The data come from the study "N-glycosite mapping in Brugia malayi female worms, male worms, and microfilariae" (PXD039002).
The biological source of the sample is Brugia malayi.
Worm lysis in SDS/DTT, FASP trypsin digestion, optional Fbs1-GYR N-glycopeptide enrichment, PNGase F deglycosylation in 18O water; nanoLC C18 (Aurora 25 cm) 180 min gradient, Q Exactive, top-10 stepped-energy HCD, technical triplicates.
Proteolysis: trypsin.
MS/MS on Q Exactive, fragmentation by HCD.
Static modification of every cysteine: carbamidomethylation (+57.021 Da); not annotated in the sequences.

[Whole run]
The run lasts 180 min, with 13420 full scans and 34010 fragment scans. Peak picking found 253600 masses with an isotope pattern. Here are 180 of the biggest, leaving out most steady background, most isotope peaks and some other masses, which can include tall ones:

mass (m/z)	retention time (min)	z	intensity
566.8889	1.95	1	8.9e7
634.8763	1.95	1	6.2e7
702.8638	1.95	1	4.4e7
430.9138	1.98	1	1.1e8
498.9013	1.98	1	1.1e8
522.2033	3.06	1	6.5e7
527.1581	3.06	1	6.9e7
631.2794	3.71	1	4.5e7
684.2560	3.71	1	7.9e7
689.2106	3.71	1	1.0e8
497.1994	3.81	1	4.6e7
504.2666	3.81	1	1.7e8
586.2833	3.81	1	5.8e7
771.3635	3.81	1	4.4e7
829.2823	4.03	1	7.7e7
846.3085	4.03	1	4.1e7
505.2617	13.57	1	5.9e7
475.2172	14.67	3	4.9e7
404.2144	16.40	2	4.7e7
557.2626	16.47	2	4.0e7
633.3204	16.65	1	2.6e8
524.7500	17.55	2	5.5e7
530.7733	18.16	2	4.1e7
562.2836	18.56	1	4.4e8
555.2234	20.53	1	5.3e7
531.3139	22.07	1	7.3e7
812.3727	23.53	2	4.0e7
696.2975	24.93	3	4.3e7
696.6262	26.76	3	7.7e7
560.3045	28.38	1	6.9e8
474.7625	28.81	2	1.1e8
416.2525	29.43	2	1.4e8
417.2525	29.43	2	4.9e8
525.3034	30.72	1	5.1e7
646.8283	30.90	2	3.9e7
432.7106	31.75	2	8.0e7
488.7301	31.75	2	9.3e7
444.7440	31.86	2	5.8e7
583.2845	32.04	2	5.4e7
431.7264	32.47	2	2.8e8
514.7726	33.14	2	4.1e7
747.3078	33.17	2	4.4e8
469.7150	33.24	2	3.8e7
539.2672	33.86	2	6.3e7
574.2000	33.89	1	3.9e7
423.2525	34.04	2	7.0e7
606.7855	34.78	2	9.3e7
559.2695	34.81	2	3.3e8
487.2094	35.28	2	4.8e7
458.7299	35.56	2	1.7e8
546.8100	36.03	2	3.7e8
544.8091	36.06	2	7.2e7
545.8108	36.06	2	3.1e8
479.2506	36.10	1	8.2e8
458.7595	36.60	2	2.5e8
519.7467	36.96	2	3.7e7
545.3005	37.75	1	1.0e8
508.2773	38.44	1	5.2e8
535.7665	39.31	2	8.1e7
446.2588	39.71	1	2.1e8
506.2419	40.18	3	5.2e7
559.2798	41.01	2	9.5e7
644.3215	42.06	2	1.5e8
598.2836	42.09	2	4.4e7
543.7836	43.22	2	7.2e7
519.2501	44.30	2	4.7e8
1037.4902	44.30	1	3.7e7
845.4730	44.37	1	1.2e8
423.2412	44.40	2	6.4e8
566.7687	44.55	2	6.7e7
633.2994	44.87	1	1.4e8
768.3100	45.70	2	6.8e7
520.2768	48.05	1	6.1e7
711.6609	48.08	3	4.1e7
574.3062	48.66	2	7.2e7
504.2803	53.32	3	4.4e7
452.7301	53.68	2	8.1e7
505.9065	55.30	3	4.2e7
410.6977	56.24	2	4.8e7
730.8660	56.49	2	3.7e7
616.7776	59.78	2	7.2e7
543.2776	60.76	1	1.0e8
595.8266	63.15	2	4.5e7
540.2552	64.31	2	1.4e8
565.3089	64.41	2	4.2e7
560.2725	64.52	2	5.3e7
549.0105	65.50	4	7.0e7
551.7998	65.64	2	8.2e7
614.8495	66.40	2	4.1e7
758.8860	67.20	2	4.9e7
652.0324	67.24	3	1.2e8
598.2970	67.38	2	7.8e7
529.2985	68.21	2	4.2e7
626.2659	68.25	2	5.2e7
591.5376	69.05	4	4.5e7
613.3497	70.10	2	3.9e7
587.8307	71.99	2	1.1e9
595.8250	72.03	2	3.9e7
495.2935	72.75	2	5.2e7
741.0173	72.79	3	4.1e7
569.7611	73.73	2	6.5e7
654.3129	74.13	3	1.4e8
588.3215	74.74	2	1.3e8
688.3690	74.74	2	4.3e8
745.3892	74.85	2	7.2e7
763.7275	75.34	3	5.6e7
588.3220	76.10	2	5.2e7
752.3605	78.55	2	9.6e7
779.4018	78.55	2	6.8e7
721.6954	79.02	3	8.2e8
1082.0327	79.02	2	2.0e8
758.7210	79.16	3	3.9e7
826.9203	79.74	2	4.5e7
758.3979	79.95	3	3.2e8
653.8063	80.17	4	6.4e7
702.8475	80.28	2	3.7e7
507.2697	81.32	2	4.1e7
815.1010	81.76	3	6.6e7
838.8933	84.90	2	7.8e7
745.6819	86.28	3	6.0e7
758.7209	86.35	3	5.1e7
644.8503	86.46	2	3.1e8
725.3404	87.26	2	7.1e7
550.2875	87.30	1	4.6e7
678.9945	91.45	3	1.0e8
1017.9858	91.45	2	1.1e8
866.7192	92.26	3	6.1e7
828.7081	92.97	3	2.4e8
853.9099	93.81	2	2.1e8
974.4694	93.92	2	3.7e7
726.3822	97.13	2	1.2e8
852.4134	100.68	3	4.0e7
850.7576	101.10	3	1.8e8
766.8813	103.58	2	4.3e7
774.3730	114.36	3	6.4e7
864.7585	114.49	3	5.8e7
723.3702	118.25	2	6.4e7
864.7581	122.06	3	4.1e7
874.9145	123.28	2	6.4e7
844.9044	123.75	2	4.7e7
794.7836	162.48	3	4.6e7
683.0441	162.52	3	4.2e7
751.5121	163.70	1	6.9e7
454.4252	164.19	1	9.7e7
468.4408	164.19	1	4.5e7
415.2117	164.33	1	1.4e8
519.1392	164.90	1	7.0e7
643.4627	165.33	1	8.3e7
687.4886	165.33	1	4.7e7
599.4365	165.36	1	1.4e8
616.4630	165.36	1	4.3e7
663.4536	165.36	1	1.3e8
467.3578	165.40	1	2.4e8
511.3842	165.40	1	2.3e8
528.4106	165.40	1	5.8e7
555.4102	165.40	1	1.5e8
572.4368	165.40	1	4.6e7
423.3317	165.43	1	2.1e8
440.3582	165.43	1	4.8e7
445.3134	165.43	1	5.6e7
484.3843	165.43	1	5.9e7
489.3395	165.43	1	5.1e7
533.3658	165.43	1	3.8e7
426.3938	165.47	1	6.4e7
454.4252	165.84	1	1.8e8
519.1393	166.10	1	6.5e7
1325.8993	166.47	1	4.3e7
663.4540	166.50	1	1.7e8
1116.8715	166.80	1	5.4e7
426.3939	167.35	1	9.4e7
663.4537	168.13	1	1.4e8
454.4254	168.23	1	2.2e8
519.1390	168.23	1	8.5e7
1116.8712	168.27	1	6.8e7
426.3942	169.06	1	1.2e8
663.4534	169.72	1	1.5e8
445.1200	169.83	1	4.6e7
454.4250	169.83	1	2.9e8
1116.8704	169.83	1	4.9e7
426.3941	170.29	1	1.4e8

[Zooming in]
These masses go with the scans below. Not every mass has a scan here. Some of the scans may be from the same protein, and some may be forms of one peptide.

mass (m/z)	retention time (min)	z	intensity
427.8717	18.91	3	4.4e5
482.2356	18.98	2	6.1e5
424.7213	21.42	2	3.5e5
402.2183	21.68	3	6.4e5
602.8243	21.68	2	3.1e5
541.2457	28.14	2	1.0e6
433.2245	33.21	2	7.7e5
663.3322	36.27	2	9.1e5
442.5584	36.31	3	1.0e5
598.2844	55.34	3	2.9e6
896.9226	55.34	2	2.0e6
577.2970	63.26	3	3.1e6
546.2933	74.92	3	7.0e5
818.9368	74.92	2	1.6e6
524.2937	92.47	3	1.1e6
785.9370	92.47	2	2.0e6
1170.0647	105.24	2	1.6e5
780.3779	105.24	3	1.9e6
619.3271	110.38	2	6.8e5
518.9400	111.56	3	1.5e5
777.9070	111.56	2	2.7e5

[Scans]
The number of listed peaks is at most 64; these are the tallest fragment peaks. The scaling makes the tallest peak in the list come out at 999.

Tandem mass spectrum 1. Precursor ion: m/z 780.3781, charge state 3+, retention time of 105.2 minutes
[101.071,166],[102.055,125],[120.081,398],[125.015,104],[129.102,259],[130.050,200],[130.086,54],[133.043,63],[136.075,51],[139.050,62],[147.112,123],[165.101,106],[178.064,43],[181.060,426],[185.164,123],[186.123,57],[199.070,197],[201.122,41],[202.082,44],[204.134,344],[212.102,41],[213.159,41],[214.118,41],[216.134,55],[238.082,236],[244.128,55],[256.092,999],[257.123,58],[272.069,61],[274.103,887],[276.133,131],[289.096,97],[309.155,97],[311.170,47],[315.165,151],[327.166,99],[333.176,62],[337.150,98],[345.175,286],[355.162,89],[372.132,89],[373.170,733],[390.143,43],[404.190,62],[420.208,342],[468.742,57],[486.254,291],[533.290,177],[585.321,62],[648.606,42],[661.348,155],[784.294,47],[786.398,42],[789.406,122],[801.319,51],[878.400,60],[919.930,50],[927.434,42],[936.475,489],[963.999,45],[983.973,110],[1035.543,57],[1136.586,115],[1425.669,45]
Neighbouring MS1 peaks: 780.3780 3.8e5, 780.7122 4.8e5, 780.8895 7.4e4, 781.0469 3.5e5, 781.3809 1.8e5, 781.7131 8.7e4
Fragment assignments: 256.09 b3-H2O, 274.10 b3, 373.17 b4, 936.48 y8, 120.08 immonium F, 204.13 y2, 420.21 y4, 486.25 b5, 345.18 a4, 129.10 y1-H2O, 130.05 b1, 199.07 b2-H2O, 533.29 y5, 101.07 immonium Q, 661.35 y6, 315.17 y3-H2O, 276.13 int FQ, 102.06 a1, 185.16 int VL-CO, 147.11 y1, 789.41 y7, 1136.59 y10, 983.97 y17++, 289.10 int CQ, 355.16 b4-H2O, 372.13 int CQT-H2O, 133.04 immonium C(cam), 404.19 int FQQ, 585.32 b6, 333.18 y3, 257.12 int QQ, 186.12 y2-H2O, 468.74 y8++, 1035.54 y9, 244.13 int SGV, 130.09 y1-NH3, 202.08 int NS, 390.14 int CQT, 786.40 b8, 927.43 y16++, 214.12 int VN, 201.12 int TV, 213.16 int VL
Proposed sequence: (+42.01)-SSGVLVNSECQTVFQQLSEGK
Certainty: very high
Lower-ranked matches: none in contention
Source protein: Actin-depolymerizing factor 1, putative (Bm636, A0A0K0JMU6)

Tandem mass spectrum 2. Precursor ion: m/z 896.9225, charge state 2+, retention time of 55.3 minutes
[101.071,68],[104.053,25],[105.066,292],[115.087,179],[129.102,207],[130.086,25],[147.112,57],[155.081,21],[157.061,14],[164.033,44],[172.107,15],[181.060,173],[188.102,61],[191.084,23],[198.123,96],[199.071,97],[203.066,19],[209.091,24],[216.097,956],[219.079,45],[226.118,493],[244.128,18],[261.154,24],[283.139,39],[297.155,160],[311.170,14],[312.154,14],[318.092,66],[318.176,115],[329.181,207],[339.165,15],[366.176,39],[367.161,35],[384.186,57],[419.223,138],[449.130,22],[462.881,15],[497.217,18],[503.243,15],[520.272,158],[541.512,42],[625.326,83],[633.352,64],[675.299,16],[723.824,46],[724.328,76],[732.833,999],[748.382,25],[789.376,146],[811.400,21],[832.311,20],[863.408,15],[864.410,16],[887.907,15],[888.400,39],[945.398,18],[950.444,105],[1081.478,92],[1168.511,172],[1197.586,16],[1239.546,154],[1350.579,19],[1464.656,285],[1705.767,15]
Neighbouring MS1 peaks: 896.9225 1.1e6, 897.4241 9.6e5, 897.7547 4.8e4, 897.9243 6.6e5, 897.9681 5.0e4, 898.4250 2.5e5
Fragment assignments: 732.83 y14++, 216.10 b2, 226.12 int PQ, 1464.66 y14, 129.10 y1-H2O, 329.18 b3, 1168.51 y11, 297.16 int PQA, 520.27 y5, 1239.55 y12, 789.38 y15++, 419.22 y4, 318.18 y3, 950.44 y9, 199.07 b2-NH3, 198.12 int PQ-CO, 1081.48 y10, 625.33 b6, 724.33 y14-H2O++ isotope, 101.07 immonium Q, 318.09 int SDD, 633.35 y6, 188.10 a2, 147.11 y1, 384.19 int PQAS, 723.82 y14-H2O++, 219.08 int SM, 888.40 precursor-NH3++, 748.38 y7, 104.05 immonium M, 130.09 y1-NH3, 261.15 y2, 191.08 int SM-CO, 449.13 int MSDD, 1350.58 y13-NH3, 203.07 int SD, 244.13 y2-NH3, 864.41 y8 isotope, 675.30 y13-H2O++, 863.41 y8, 503.24 y5-NH3, 887.91 precursor-H2O++, 311.17 b3-H2O, 312.15 b3-NH3
Proposed sequence: SQLPQASMSDDITTGNK
Certainty: very high
Lower-ranked matches: none in contention
Source protein: Bm12956 (Bm12956, A0A0K0IWE1)

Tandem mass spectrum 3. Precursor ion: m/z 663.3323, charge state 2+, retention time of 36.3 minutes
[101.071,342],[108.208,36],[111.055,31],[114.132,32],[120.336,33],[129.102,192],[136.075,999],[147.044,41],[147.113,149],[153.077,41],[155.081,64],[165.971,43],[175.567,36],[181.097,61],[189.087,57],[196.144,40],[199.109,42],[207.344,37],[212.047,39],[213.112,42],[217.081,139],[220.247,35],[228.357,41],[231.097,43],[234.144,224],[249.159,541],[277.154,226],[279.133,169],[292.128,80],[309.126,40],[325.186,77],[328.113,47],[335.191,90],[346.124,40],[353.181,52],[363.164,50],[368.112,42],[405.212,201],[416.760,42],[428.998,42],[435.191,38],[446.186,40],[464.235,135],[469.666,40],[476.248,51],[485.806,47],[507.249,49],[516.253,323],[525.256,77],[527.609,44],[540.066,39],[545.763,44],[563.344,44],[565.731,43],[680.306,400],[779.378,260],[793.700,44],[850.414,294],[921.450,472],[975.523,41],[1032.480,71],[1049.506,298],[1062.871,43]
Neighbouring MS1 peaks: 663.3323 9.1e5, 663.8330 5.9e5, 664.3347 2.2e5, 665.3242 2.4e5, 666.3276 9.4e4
Fragment assignments: 136.08 immonium Y, 249.16 a2, 921.45 y9, 680.31 y6, 101.07 immonium Q, 516.25 y10-H2O++, 1049.51 y10, 850.41 y8, 779.38 y7, 277.15 b2, 234.14 y2, 405.21 b3, 129.10 y1-H2O, 147.11 y1, 217.08 int SE, 464.24 y4, 335.19 y3, 292.13 int YQ, 525.26 y10++, 1032.48 y10-NH3, 189.09 int TS, 476.25 b4, 363.16 int YQA, 328.11 int SEE-H2O, 231.10 int ET, 346.12 int SEE
Proposed sequence: IYQAAVSEETSK
Certainty: very high
Lower-ranked matches: none in contention
Source protein: Translocon-associated protein subunit delta (bma-trap-4, A0A0K0JQ06)

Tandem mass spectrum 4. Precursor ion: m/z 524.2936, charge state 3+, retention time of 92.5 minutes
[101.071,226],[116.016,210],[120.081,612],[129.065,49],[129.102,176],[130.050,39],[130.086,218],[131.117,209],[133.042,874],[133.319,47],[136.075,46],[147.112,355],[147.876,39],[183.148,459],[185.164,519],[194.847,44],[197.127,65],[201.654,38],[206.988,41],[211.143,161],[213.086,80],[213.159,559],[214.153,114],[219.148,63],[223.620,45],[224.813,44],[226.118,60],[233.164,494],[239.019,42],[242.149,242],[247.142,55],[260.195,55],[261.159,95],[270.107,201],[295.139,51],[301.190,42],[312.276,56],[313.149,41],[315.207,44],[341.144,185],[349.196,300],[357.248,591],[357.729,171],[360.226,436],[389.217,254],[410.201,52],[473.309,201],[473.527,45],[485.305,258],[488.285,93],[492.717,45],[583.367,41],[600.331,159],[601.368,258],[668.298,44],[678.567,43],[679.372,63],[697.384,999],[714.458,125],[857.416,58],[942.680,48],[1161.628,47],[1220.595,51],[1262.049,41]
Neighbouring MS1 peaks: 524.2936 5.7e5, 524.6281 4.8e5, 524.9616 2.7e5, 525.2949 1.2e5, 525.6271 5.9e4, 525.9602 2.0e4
Fragment assignments: 697.38 y7, 133.04 immonium C(cam), 120.08 immonium F, 357.25 y3, 213.16 b2, 185.16 a2, 233.16 int FI-CO, 183.15 int PI-CO, 360.23 b3, 147.11 y1, 349.20 y7++, 485.31 y5, 601.37 b5, 389.22 int FIQ, 242.15 int IQ, 101.07 immonium Q, 130.09 y1-NH3, 270.11 int PDG, 473.31 b4, 341.14 int PDGA, 129.10 y1-H2O, 211.14 int PI, 600.33 y6, 714.46 b6, 214.15 int IQ-CO, 261.16 int FI, 488.29 int VFIQ, 213.09 int PD, 679.37 y7-H2O, 219.15 int VF-CO, 226.12 int GAP, 857.42 y8, 260.20 y2, 247.14 int VF, 129.07 int GA
Proposed sequence: IVFIQLCPDGAPIK
Certainty: very high
Lower-ranked matches: none in contention
Source protein: Actin-depolymerizing factor 1, putative (Bm636, A0A0K0JMU6)

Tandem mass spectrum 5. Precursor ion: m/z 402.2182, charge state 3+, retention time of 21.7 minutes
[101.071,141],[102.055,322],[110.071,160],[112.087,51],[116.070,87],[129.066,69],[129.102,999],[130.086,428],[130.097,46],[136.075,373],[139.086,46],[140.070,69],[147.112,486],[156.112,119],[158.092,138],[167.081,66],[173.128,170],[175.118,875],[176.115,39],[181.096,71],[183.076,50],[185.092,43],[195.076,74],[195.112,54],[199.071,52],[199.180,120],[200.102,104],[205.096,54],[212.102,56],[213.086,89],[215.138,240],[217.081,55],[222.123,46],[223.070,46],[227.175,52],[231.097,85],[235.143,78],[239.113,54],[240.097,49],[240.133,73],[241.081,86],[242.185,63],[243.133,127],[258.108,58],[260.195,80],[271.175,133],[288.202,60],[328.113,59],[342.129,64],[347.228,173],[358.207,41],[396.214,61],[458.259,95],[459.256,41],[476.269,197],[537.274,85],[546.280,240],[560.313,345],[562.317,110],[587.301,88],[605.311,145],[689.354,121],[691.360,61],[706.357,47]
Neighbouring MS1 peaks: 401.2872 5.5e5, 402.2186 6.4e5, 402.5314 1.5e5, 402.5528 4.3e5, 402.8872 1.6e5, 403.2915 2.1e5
Fragment assignments: 129.10 y1-H2O, 147.11 y1, 130.09 y1-NH3, 102.06 immonium E, 546.28 y9++, 476.27 y4, 347.23 y3, 605.31 y5, 101.07 immonium Q, 458.26 y4-H2O, 587.30 y5-H2O, 537.27 y9-H2O++, 260.20 y2, 242.19 b2, 396.21 precursor-H2O+++, 706.36 y6
Proposed sequence: IKQETEESIK
Certainty: very high
Lower-ranked matches: none in contention
Source protein: V-type proton ATPase subunit G (A0A5S6PAW7)

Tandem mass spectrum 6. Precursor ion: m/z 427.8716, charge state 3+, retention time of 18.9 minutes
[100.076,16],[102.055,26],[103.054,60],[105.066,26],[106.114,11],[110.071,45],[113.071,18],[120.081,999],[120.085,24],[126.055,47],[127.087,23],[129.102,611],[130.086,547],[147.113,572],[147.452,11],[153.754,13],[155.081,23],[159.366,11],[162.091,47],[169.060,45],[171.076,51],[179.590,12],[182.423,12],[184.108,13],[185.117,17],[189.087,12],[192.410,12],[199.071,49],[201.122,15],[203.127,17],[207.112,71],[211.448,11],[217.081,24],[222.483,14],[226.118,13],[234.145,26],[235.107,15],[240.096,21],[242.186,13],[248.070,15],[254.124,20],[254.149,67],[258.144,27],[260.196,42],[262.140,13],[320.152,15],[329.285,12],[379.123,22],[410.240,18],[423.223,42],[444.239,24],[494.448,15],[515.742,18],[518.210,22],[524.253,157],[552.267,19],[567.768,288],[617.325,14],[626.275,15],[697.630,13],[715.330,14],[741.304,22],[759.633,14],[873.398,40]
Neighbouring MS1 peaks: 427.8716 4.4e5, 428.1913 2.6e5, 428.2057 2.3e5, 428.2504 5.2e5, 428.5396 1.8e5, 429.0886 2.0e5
Fragment assignments: 120.08 immonium F, 129.10 y1-H2O, 147.11 y1, 130.09 y1-NH3, 567.77 y11++, 524.25 y10++, 207.11 a2, 171.08 int TS-H2O, 234.15 y2, 444.24 y9++, 155.08 int PG, 127.09 int PG-CO, 518.21 int SCNR, 515.74 y10-NH3++, 248.07 int SC, 235.11 b2, 617.33 y7, 226.12 int PGA, 189.09 int TS
Proposed sequence: FSCNRPGAGTSK
Certainty: high
Lower-ranked matches: none in contention
Source protein: Actin-depolymerizing factor 1, putative (Bm636, A0A0K0JMU6)

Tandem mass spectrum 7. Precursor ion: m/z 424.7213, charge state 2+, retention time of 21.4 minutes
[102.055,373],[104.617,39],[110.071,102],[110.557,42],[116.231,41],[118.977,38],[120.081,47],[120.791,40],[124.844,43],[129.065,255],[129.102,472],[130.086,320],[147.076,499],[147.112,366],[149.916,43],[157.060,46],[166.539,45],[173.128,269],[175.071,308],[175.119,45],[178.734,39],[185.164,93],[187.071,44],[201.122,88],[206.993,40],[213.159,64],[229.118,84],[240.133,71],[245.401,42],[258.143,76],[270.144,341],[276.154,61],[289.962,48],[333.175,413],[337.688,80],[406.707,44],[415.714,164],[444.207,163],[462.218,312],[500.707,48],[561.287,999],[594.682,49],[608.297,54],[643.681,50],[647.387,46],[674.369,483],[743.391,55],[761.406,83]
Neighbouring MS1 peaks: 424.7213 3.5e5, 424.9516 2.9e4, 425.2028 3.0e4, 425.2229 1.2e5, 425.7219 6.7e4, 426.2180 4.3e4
Fragment assignments: 561.29 y5, 147.08 a2, 674.37 y6, 129.10 y1-H2O, 333.18 y3, 102.06 immonium E, 147.11 y1, 270.14 b3-H2O, 130.09 y1-NH3, 462.22 y4, 175.07 b2, 173.13 int SI-CO, 415.71 precursor-H2O++, 444.21 y4-H2O, 185.16 int IV-CO, 201.12 int SI, 229.12 int VE, 761.41 y7, 337.69 y6++, 258.14 y2-H2O, 213.16 int IV, 276.15 y2, 743.39 y7-H2O, 157.06 b2-H2O, 187.07 int EG
Proposed sequence: SSIVEGEK
Certainty: very high
Lower-ranked matches: none in contention
Source protein: Transthyretin-like family protein (Bma-ttr-31, A0A4E9FAF2)

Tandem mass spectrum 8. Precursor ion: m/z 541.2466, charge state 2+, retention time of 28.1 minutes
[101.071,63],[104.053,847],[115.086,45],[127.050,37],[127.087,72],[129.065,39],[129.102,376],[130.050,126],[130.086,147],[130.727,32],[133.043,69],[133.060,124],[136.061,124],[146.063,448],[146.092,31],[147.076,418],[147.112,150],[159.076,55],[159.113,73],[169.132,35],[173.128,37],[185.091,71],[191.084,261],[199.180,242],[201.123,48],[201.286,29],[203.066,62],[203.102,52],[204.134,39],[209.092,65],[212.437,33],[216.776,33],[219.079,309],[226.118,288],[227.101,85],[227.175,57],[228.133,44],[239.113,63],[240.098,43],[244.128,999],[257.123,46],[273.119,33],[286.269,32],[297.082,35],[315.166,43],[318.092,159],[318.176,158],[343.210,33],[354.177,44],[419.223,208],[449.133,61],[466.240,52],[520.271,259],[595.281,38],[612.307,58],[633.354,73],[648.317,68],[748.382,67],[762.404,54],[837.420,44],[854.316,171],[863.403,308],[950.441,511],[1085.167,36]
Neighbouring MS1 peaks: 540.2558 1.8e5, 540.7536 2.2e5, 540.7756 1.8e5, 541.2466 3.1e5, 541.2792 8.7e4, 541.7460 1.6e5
Against scan 2, the neutral mass is about 711.35 Da lighter. Recurring here: scan 2's y1, y3, y4, y5, y6, y7, y8 and y9.
Fragment assignments: 244.13 y2-NH3, 104.05 immonium M, 950.44 y9, 129.10 y1-H2O, 219.08 b2, 863.40 y8, 191.08 a2, 520.27 y5, 419.22 y4, 318.09 int SDD, 318.18 y3, 147.11 y1, 130.09 y1-NH3, 633.35 y6, 185.09 int TT-H2O, 748.38 y7, 203.07 int SD, 449.13 b4, 159.08 int TG, 203.10 int TT, 273.12 int TGN
Proposed sequence: MSDDITTGNK
Certainty: very high
Lower-ranked matches: none in contention
Source protein: Bm12956 (Bm12956, A0A0K0IWE1)

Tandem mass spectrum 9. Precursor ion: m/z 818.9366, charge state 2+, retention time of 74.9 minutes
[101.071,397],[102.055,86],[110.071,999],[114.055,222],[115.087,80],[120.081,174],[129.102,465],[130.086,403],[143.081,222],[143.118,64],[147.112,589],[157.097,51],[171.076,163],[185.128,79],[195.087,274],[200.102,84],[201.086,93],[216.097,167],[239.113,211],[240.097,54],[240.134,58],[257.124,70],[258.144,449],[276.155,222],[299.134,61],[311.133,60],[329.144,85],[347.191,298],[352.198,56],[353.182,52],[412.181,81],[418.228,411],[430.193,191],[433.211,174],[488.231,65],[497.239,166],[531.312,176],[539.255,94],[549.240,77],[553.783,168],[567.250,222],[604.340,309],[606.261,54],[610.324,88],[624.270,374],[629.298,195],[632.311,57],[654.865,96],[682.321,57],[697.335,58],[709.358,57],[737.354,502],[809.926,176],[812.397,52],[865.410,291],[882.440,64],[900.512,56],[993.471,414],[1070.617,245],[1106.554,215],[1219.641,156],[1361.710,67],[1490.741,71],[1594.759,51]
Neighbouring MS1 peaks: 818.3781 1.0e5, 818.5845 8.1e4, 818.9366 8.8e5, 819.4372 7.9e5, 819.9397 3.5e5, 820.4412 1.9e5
Fragment assignments: 110.07 immonium H, 147.11 y1, 737.35 b7, 129.10 y1-H2O, 258.14 y2-H2O, 993.47 b9, 418.23 y4, 130.09 y1-NH3, 101.07 immonium Q, 624.27 b6, 604.34 y11++, 347.19 y3, 865.41 b8, 195.09 int HG, 1070.62 y10, 567.25 b5, 143.08 int AA, 114.06 b1, 276.16 y2, 1106.55 b10, 239.11 int TH, 430.19 b4, 809.93 precursor-H2O++, 531.31 y5, 433.21 b8++, 553.78 b10++, 216.10 int SQ, 497.24 b9++, 1219.64 b11, 654.87 y12++, 539.26 a5, 201.09 b2, 610.32 b11++, 102.06 immonium E, 329.14 b3, 412.18 b4-H2O, 115.09 int AA-CO, 185.13 int LA, 549.24 b5-H2O, 1490.74 b14, 257.12 int QQ, 1361.71 b13, 488.23 b9-H2O++, 311.13 b3-H2O, 709.36 a7, 900.51 y8, 606.26 b6-H2O
Proposed sequence: (+42.01)-ASQTHGIQQLLAAEK
Certainty: very high
Lower-ranked matches: none in contention
Source protein: V-type proton ATPase subunit G (A0A5S6PAW7)

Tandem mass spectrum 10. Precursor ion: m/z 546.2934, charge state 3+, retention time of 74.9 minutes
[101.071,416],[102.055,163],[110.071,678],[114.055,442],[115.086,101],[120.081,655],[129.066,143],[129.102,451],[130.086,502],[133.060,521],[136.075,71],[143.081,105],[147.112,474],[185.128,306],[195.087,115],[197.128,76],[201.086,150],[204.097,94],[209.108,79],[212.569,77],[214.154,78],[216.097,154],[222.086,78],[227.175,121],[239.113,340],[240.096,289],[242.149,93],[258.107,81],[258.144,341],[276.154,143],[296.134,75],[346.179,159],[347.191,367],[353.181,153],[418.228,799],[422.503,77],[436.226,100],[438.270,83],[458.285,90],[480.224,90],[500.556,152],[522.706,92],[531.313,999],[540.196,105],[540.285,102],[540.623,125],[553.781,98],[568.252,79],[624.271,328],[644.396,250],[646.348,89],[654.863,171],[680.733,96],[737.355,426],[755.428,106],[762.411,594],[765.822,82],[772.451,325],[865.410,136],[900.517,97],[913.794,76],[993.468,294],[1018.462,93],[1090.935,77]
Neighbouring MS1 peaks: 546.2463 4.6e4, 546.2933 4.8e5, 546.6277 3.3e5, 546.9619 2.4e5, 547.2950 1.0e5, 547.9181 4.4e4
The same neutral mass as scan 9, in a different charge state and at about the same time. Shared peaks include that scan's b10++, y1, y2, y3, y4, y5, y8 and y12++.
Fragment assignments: 531.31 y5, 418.23 y4, 110.07 immonium H, 762.41 y14++, 130.09 y1-NH3, 147.11 y1, 129.10 y1-H2O, 114.06 b1, 737.36 b7, 101.07 immonium Q, 347.19 y3, 258.14 y2-H2O, 239.11 int TH, 624.27 b6, 772.45 y7, 185.13 int LA, 993.47 b9, 644.40 y6, 654.86 y12++, 102.06 immonium E, 216.10 int SQ, 201.09 b2, 276.15 y2, 865.41 b8, 540.62 precursor-H2O+++ isotope, 227.18 int LL, 195.09 int HG, 755.43 y7-NH3, 143.08 int AA, 540.29 precursor-H2O+++, 115.09 int AA-CO, 436.23 int HGIQ, 553.78 b10++, 900.52 y8, 242.15 int IQ, 646.35 y12-NH3++, 214.15 int IQ-CO, 296.13 int THG
Proposed sequence: (+42.01)-ASQTHGIQQLLAAEK
Certainty: very high
Lower-ranked matches: none in contention
Source protein: V-type proton ATPase subunit G (A0A5S6PAW7)

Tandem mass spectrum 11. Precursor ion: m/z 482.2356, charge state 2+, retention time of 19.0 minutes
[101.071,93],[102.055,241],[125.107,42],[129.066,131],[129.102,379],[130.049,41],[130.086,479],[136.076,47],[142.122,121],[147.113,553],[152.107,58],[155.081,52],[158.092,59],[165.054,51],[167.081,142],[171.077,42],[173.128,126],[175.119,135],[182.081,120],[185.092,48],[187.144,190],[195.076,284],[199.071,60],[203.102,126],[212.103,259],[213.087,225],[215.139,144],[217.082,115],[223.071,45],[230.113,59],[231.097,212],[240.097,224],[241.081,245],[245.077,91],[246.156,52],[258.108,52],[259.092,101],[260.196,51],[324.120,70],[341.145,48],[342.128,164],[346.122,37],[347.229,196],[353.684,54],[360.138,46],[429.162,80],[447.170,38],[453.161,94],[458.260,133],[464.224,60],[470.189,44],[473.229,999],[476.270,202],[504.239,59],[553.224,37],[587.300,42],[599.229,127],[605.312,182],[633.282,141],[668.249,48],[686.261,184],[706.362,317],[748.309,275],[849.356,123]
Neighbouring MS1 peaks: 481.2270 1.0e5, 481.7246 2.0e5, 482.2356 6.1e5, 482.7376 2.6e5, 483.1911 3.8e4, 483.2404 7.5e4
Against scan 5, the neutral mass is about 241.18 Da lighter. Shared peaks include scan 5's y1, y2, y3, y4, y5 and y6.
Fragment assignments: 473.23 precursor-H2O++, 147.11 y1, 130.09 y1-NH3, 129.10 y1-H2O, 706.36 y6, 241.08 b2-NH3, 102.06 immonium E, 213.09 int ET-H2O, 240.10 b2-H2O, 231.10 int ET, 476.27 y4, 347.23 y3, 686.26 b6-H2O, 605.31 y5, 342.13 b3-NH3, 458.26 y4-H2O, 599.23 b5-H2O, 203.10 int ET-CO, 217.08 int ES, 259.09 int EE, 101.07 a1, 199.07 int ES-H2O, 230.11 a2, 353.68 y6++, 258.11 b2, 260.20 y2, 341.15 b3-H2O, 360.14 int ETE, 470.19 b4-H2O, 587.30 y5-H2O, 447.17 int TEES, 346.12 int EES
Proposed sequence: QETEESIK
Certainty: very high
Lower-ranked matches: none in contention
Source protein: V-type proton ATPase subunit G (A0A5S6PAW7)

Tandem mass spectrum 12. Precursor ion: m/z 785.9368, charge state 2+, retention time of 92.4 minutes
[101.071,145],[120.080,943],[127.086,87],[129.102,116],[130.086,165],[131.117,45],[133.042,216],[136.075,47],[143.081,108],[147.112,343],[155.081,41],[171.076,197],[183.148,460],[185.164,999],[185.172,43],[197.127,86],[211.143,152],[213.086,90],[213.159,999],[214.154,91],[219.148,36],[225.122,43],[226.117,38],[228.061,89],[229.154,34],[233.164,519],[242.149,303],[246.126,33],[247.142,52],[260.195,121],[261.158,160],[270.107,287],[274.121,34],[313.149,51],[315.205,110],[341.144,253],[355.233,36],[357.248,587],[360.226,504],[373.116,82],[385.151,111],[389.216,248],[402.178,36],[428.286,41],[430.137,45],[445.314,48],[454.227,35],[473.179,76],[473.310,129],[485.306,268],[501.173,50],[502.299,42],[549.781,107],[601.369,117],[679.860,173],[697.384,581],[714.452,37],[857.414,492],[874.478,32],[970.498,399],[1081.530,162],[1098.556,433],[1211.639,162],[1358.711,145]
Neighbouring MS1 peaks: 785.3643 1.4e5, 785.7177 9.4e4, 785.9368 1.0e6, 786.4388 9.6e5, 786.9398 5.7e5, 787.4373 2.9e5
The same neutral mass as scan 4, at another charge and at about the same time. Shared peaks include scan 4's b5, b6, y1, y2, y3, y5, y7 and y8.
Fragment assignments: 185.16 a2, 213.16 b2, 120.08 immonium F, 357.25 y3, 697.38 y7, 233.16 int FI-CO, 360.23 b3, 857.41 y8, 183.15 int PI-CO, 1098.56 y10, 970.50 y9, 147.11 y1, 242.15 int IQ, 270.11 int PDG, 485.31 y5, 341.14 int PDGA, 389.22 int FIQ, 133.04 immonium C(cam), 679.86 y12++, 130.09 y1-NH3, 1211.64 y11, 1081.53 y10-NH3, 261.16 int FI, 211.14 int PI, 1358.71 y12, 101.07 immonium Q, 473.31 b4, 260.20 y2, 601.37 b5, 129.10 y1-H2O, 549.78 y10++, 214.15 int IQ-CO, 213.09 int PD, 373.12 int CPD, 247.14 int VF, 445.31 a4, 430.14 int CPDG, 502.30 int FIQL, 428.29 y4, 226.12 int GAP, 714.45 b6, 355.23 int IQL, 402.18 int QLC, 219.15 int VF-CO, 274.12 int LC, 246.13 int LC-CO, 874.48 b7
Proposed sequence: IVFIQLCPDGAPIK
Certainty: very high
Lower-ranked matches: none in contention
Source protein: Actin-depolymerizing factor 1, putative (Bm636, A0A0K0JMU6)

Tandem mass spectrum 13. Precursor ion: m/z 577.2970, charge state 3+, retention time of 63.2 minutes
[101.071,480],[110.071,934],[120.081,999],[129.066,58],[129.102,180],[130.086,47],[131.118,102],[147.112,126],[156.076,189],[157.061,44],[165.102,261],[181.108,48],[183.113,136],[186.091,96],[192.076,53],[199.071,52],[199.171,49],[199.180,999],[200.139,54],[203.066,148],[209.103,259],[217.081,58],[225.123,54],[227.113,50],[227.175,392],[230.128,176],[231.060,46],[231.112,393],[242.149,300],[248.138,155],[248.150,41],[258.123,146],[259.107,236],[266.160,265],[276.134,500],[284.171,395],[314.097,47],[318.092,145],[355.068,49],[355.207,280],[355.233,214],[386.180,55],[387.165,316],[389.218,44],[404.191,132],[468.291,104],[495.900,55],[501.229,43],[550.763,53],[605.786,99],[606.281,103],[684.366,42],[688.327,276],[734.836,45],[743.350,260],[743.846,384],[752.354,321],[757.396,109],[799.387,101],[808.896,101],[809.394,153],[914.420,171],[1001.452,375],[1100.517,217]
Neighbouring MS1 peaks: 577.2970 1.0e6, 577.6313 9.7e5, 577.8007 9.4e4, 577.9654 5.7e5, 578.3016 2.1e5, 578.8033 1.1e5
Fragment assignments: 120.08 immonium F, 199.18 a2, 110.07 immonium H, 276.13 int QF, 101.07 immonium Q, 284.17 y2, 227.18 b2, 743.85 y13-NH3++, 1001.45 y9, 752.35 y13++, 242.15 int LQ, 355.21 y3, 688.33 y12++, 266.16 y2-H2O, 743.35 y13-H2O++, 209.10 int AH, 1100.52 y10, 355.23 b3, 129.10 y1-H2O, 914.42 y8, 248.14 int QF-CO, 809.39 y14++ isotope, 203.07 int SD, 318.09 int SDD, 404.19 int QFQ, 147.11 y1, 468.29 y4, 606.28 y11-NH3++, 808.90 y14++, 799.39 y7, 605.79 y11-H2O++, 217.08 int SE, 550.76 y10++, 199.07 int SE-H2O, 181.11 int AH-CO, 130.09 y1-NH3, 231.06 int DD, 389.22 int LQF, 501.23 y9++, 684.37 y6
Proposed sequence: ILQFQVSDDSEIAHK
Certainty: very high
Lower-ranked matches: none in contention
Source protein: Actin-depolymerizing factor 1, putative (Bm636, A0A0K0JMU6)

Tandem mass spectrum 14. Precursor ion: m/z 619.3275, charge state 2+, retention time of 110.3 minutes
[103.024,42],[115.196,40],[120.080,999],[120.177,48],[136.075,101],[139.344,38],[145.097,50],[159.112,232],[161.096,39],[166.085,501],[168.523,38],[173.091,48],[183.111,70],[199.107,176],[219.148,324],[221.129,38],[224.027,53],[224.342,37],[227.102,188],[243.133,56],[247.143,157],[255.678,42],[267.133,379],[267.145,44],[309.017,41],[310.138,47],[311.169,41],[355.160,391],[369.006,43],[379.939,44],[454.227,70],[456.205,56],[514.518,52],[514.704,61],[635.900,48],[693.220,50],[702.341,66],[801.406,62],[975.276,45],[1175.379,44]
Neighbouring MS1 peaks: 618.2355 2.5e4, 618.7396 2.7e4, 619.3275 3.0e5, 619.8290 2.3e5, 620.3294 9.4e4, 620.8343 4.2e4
Fragment assignments: no ion series assigned
Proposed sequence: no peptide assigned

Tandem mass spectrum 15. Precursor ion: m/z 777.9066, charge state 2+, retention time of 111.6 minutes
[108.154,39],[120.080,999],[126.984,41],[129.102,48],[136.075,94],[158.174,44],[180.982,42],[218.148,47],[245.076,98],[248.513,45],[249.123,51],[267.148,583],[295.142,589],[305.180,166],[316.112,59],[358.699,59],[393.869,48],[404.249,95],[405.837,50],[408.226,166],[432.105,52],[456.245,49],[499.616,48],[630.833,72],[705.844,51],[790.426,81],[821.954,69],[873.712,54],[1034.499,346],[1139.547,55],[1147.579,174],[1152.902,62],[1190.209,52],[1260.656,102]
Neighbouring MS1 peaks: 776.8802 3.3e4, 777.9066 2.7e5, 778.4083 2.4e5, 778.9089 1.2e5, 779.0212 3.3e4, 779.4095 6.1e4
Fragment assignments: 120.08 immonium F, 295.14 b2, 267.15 a2, 1034.50 y10, 1147.58 y11, 305.18 y3, 408.23 b3, 1260.66 y12, 245.08 int DE, 404.25 y4, 790.43 y8, 630.83 y12++, 316.11 int DEA, 129.10 y1-H2O, 218.15 y2
Proposed sequence: FFILDEADSLVSAK
Certainty: very high
Lower-ranked matches: none in contention
Source protein: ATP-dependent RNA helicase (Bm6864, A0A0K0JPY6)

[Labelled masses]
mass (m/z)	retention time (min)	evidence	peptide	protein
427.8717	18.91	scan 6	FSCNRPGAGTSK	Bm636
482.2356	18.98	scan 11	QETEESIK	V-type proton ATPase subunit G (A0A5S6PAW7)
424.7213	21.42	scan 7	SSIVEGEK	Bma-ttr-31
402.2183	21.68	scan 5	IKQETEESIK	V-type proton ATPase subunit G (A0A5S6PAW7)
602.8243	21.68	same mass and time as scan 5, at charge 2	IKQETEESIK	V-type proton ATPase subunit G (A0A5S6PAW7)
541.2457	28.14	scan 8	MSDDITTGNK	Bm12956 (A0A0K0IWE1)
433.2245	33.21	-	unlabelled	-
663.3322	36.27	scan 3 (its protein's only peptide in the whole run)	IYQAAVSEETSK	bma-trap-4 (rests on one peptide)
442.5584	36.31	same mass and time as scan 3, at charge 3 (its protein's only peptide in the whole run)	IYQAAVSEETSK	bma-trap-4 (rests on one peptide)
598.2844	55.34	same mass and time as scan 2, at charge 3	SQLPQASMSDDITTGNK	Bm12956 (A0A0K0IWE1)
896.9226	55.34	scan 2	SQLPQASMSDDITTGNK	Bm12956 (A0A0K0IWE1)
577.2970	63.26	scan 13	ILQFQVSDDSEIAHK	Bm636
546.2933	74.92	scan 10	(+42.01)-ASQTHGIQQLLAAEK	V-type proton ATPase subunit G (A0A5S6PAW7)
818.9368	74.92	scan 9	(+42.01)-ASQTHGIQQLLAAEK	V-type proton ATPase subunit G (A0A5S6PAW7)
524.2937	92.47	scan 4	IVFIQLCPDGAPIK	Bm636
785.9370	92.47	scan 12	IVFIQLCPDGAPIK	Bm636
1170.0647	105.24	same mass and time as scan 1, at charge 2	(+42.01)-SSGVLVNSECQTVFQQLSEGK	Bm636
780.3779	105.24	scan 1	(+42.01)-SSGVLVNSECQTVFQQLSEGK	Bm636
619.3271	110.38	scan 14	unlabelled	-
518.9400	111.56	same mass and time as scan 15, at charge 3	FFILDEADSLVSAK	ATP-dependent RNA helicase (A0A0K0JPY6)
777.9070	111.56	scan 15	FFILDEADSLVSAK	ATP-dependent RNA helicase (A0A0K0JPY6)

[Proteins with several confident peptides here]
- Scans 1, 4, 6, 12 and 13: 4 peptides of Actin-depolymerizing factor 1, putative (Bm636, A0A0K0JMU6). These scans cover residues 2-22, 90-101, 105-118 and 139-153 of its 166 residues.
- Scans 2 and 8: 2 peptides of Bm12956 (Bm12956, A0A0K0IWE1). These scans cover residues 107-123 of its 147 residues.
- Scans 5, 9, 10 and 11: 3 peptides of V-type proton ATPase subunit G (A0A5S6PAW7). These scans cover residues 3-17 and 74-83 of its 126 residues.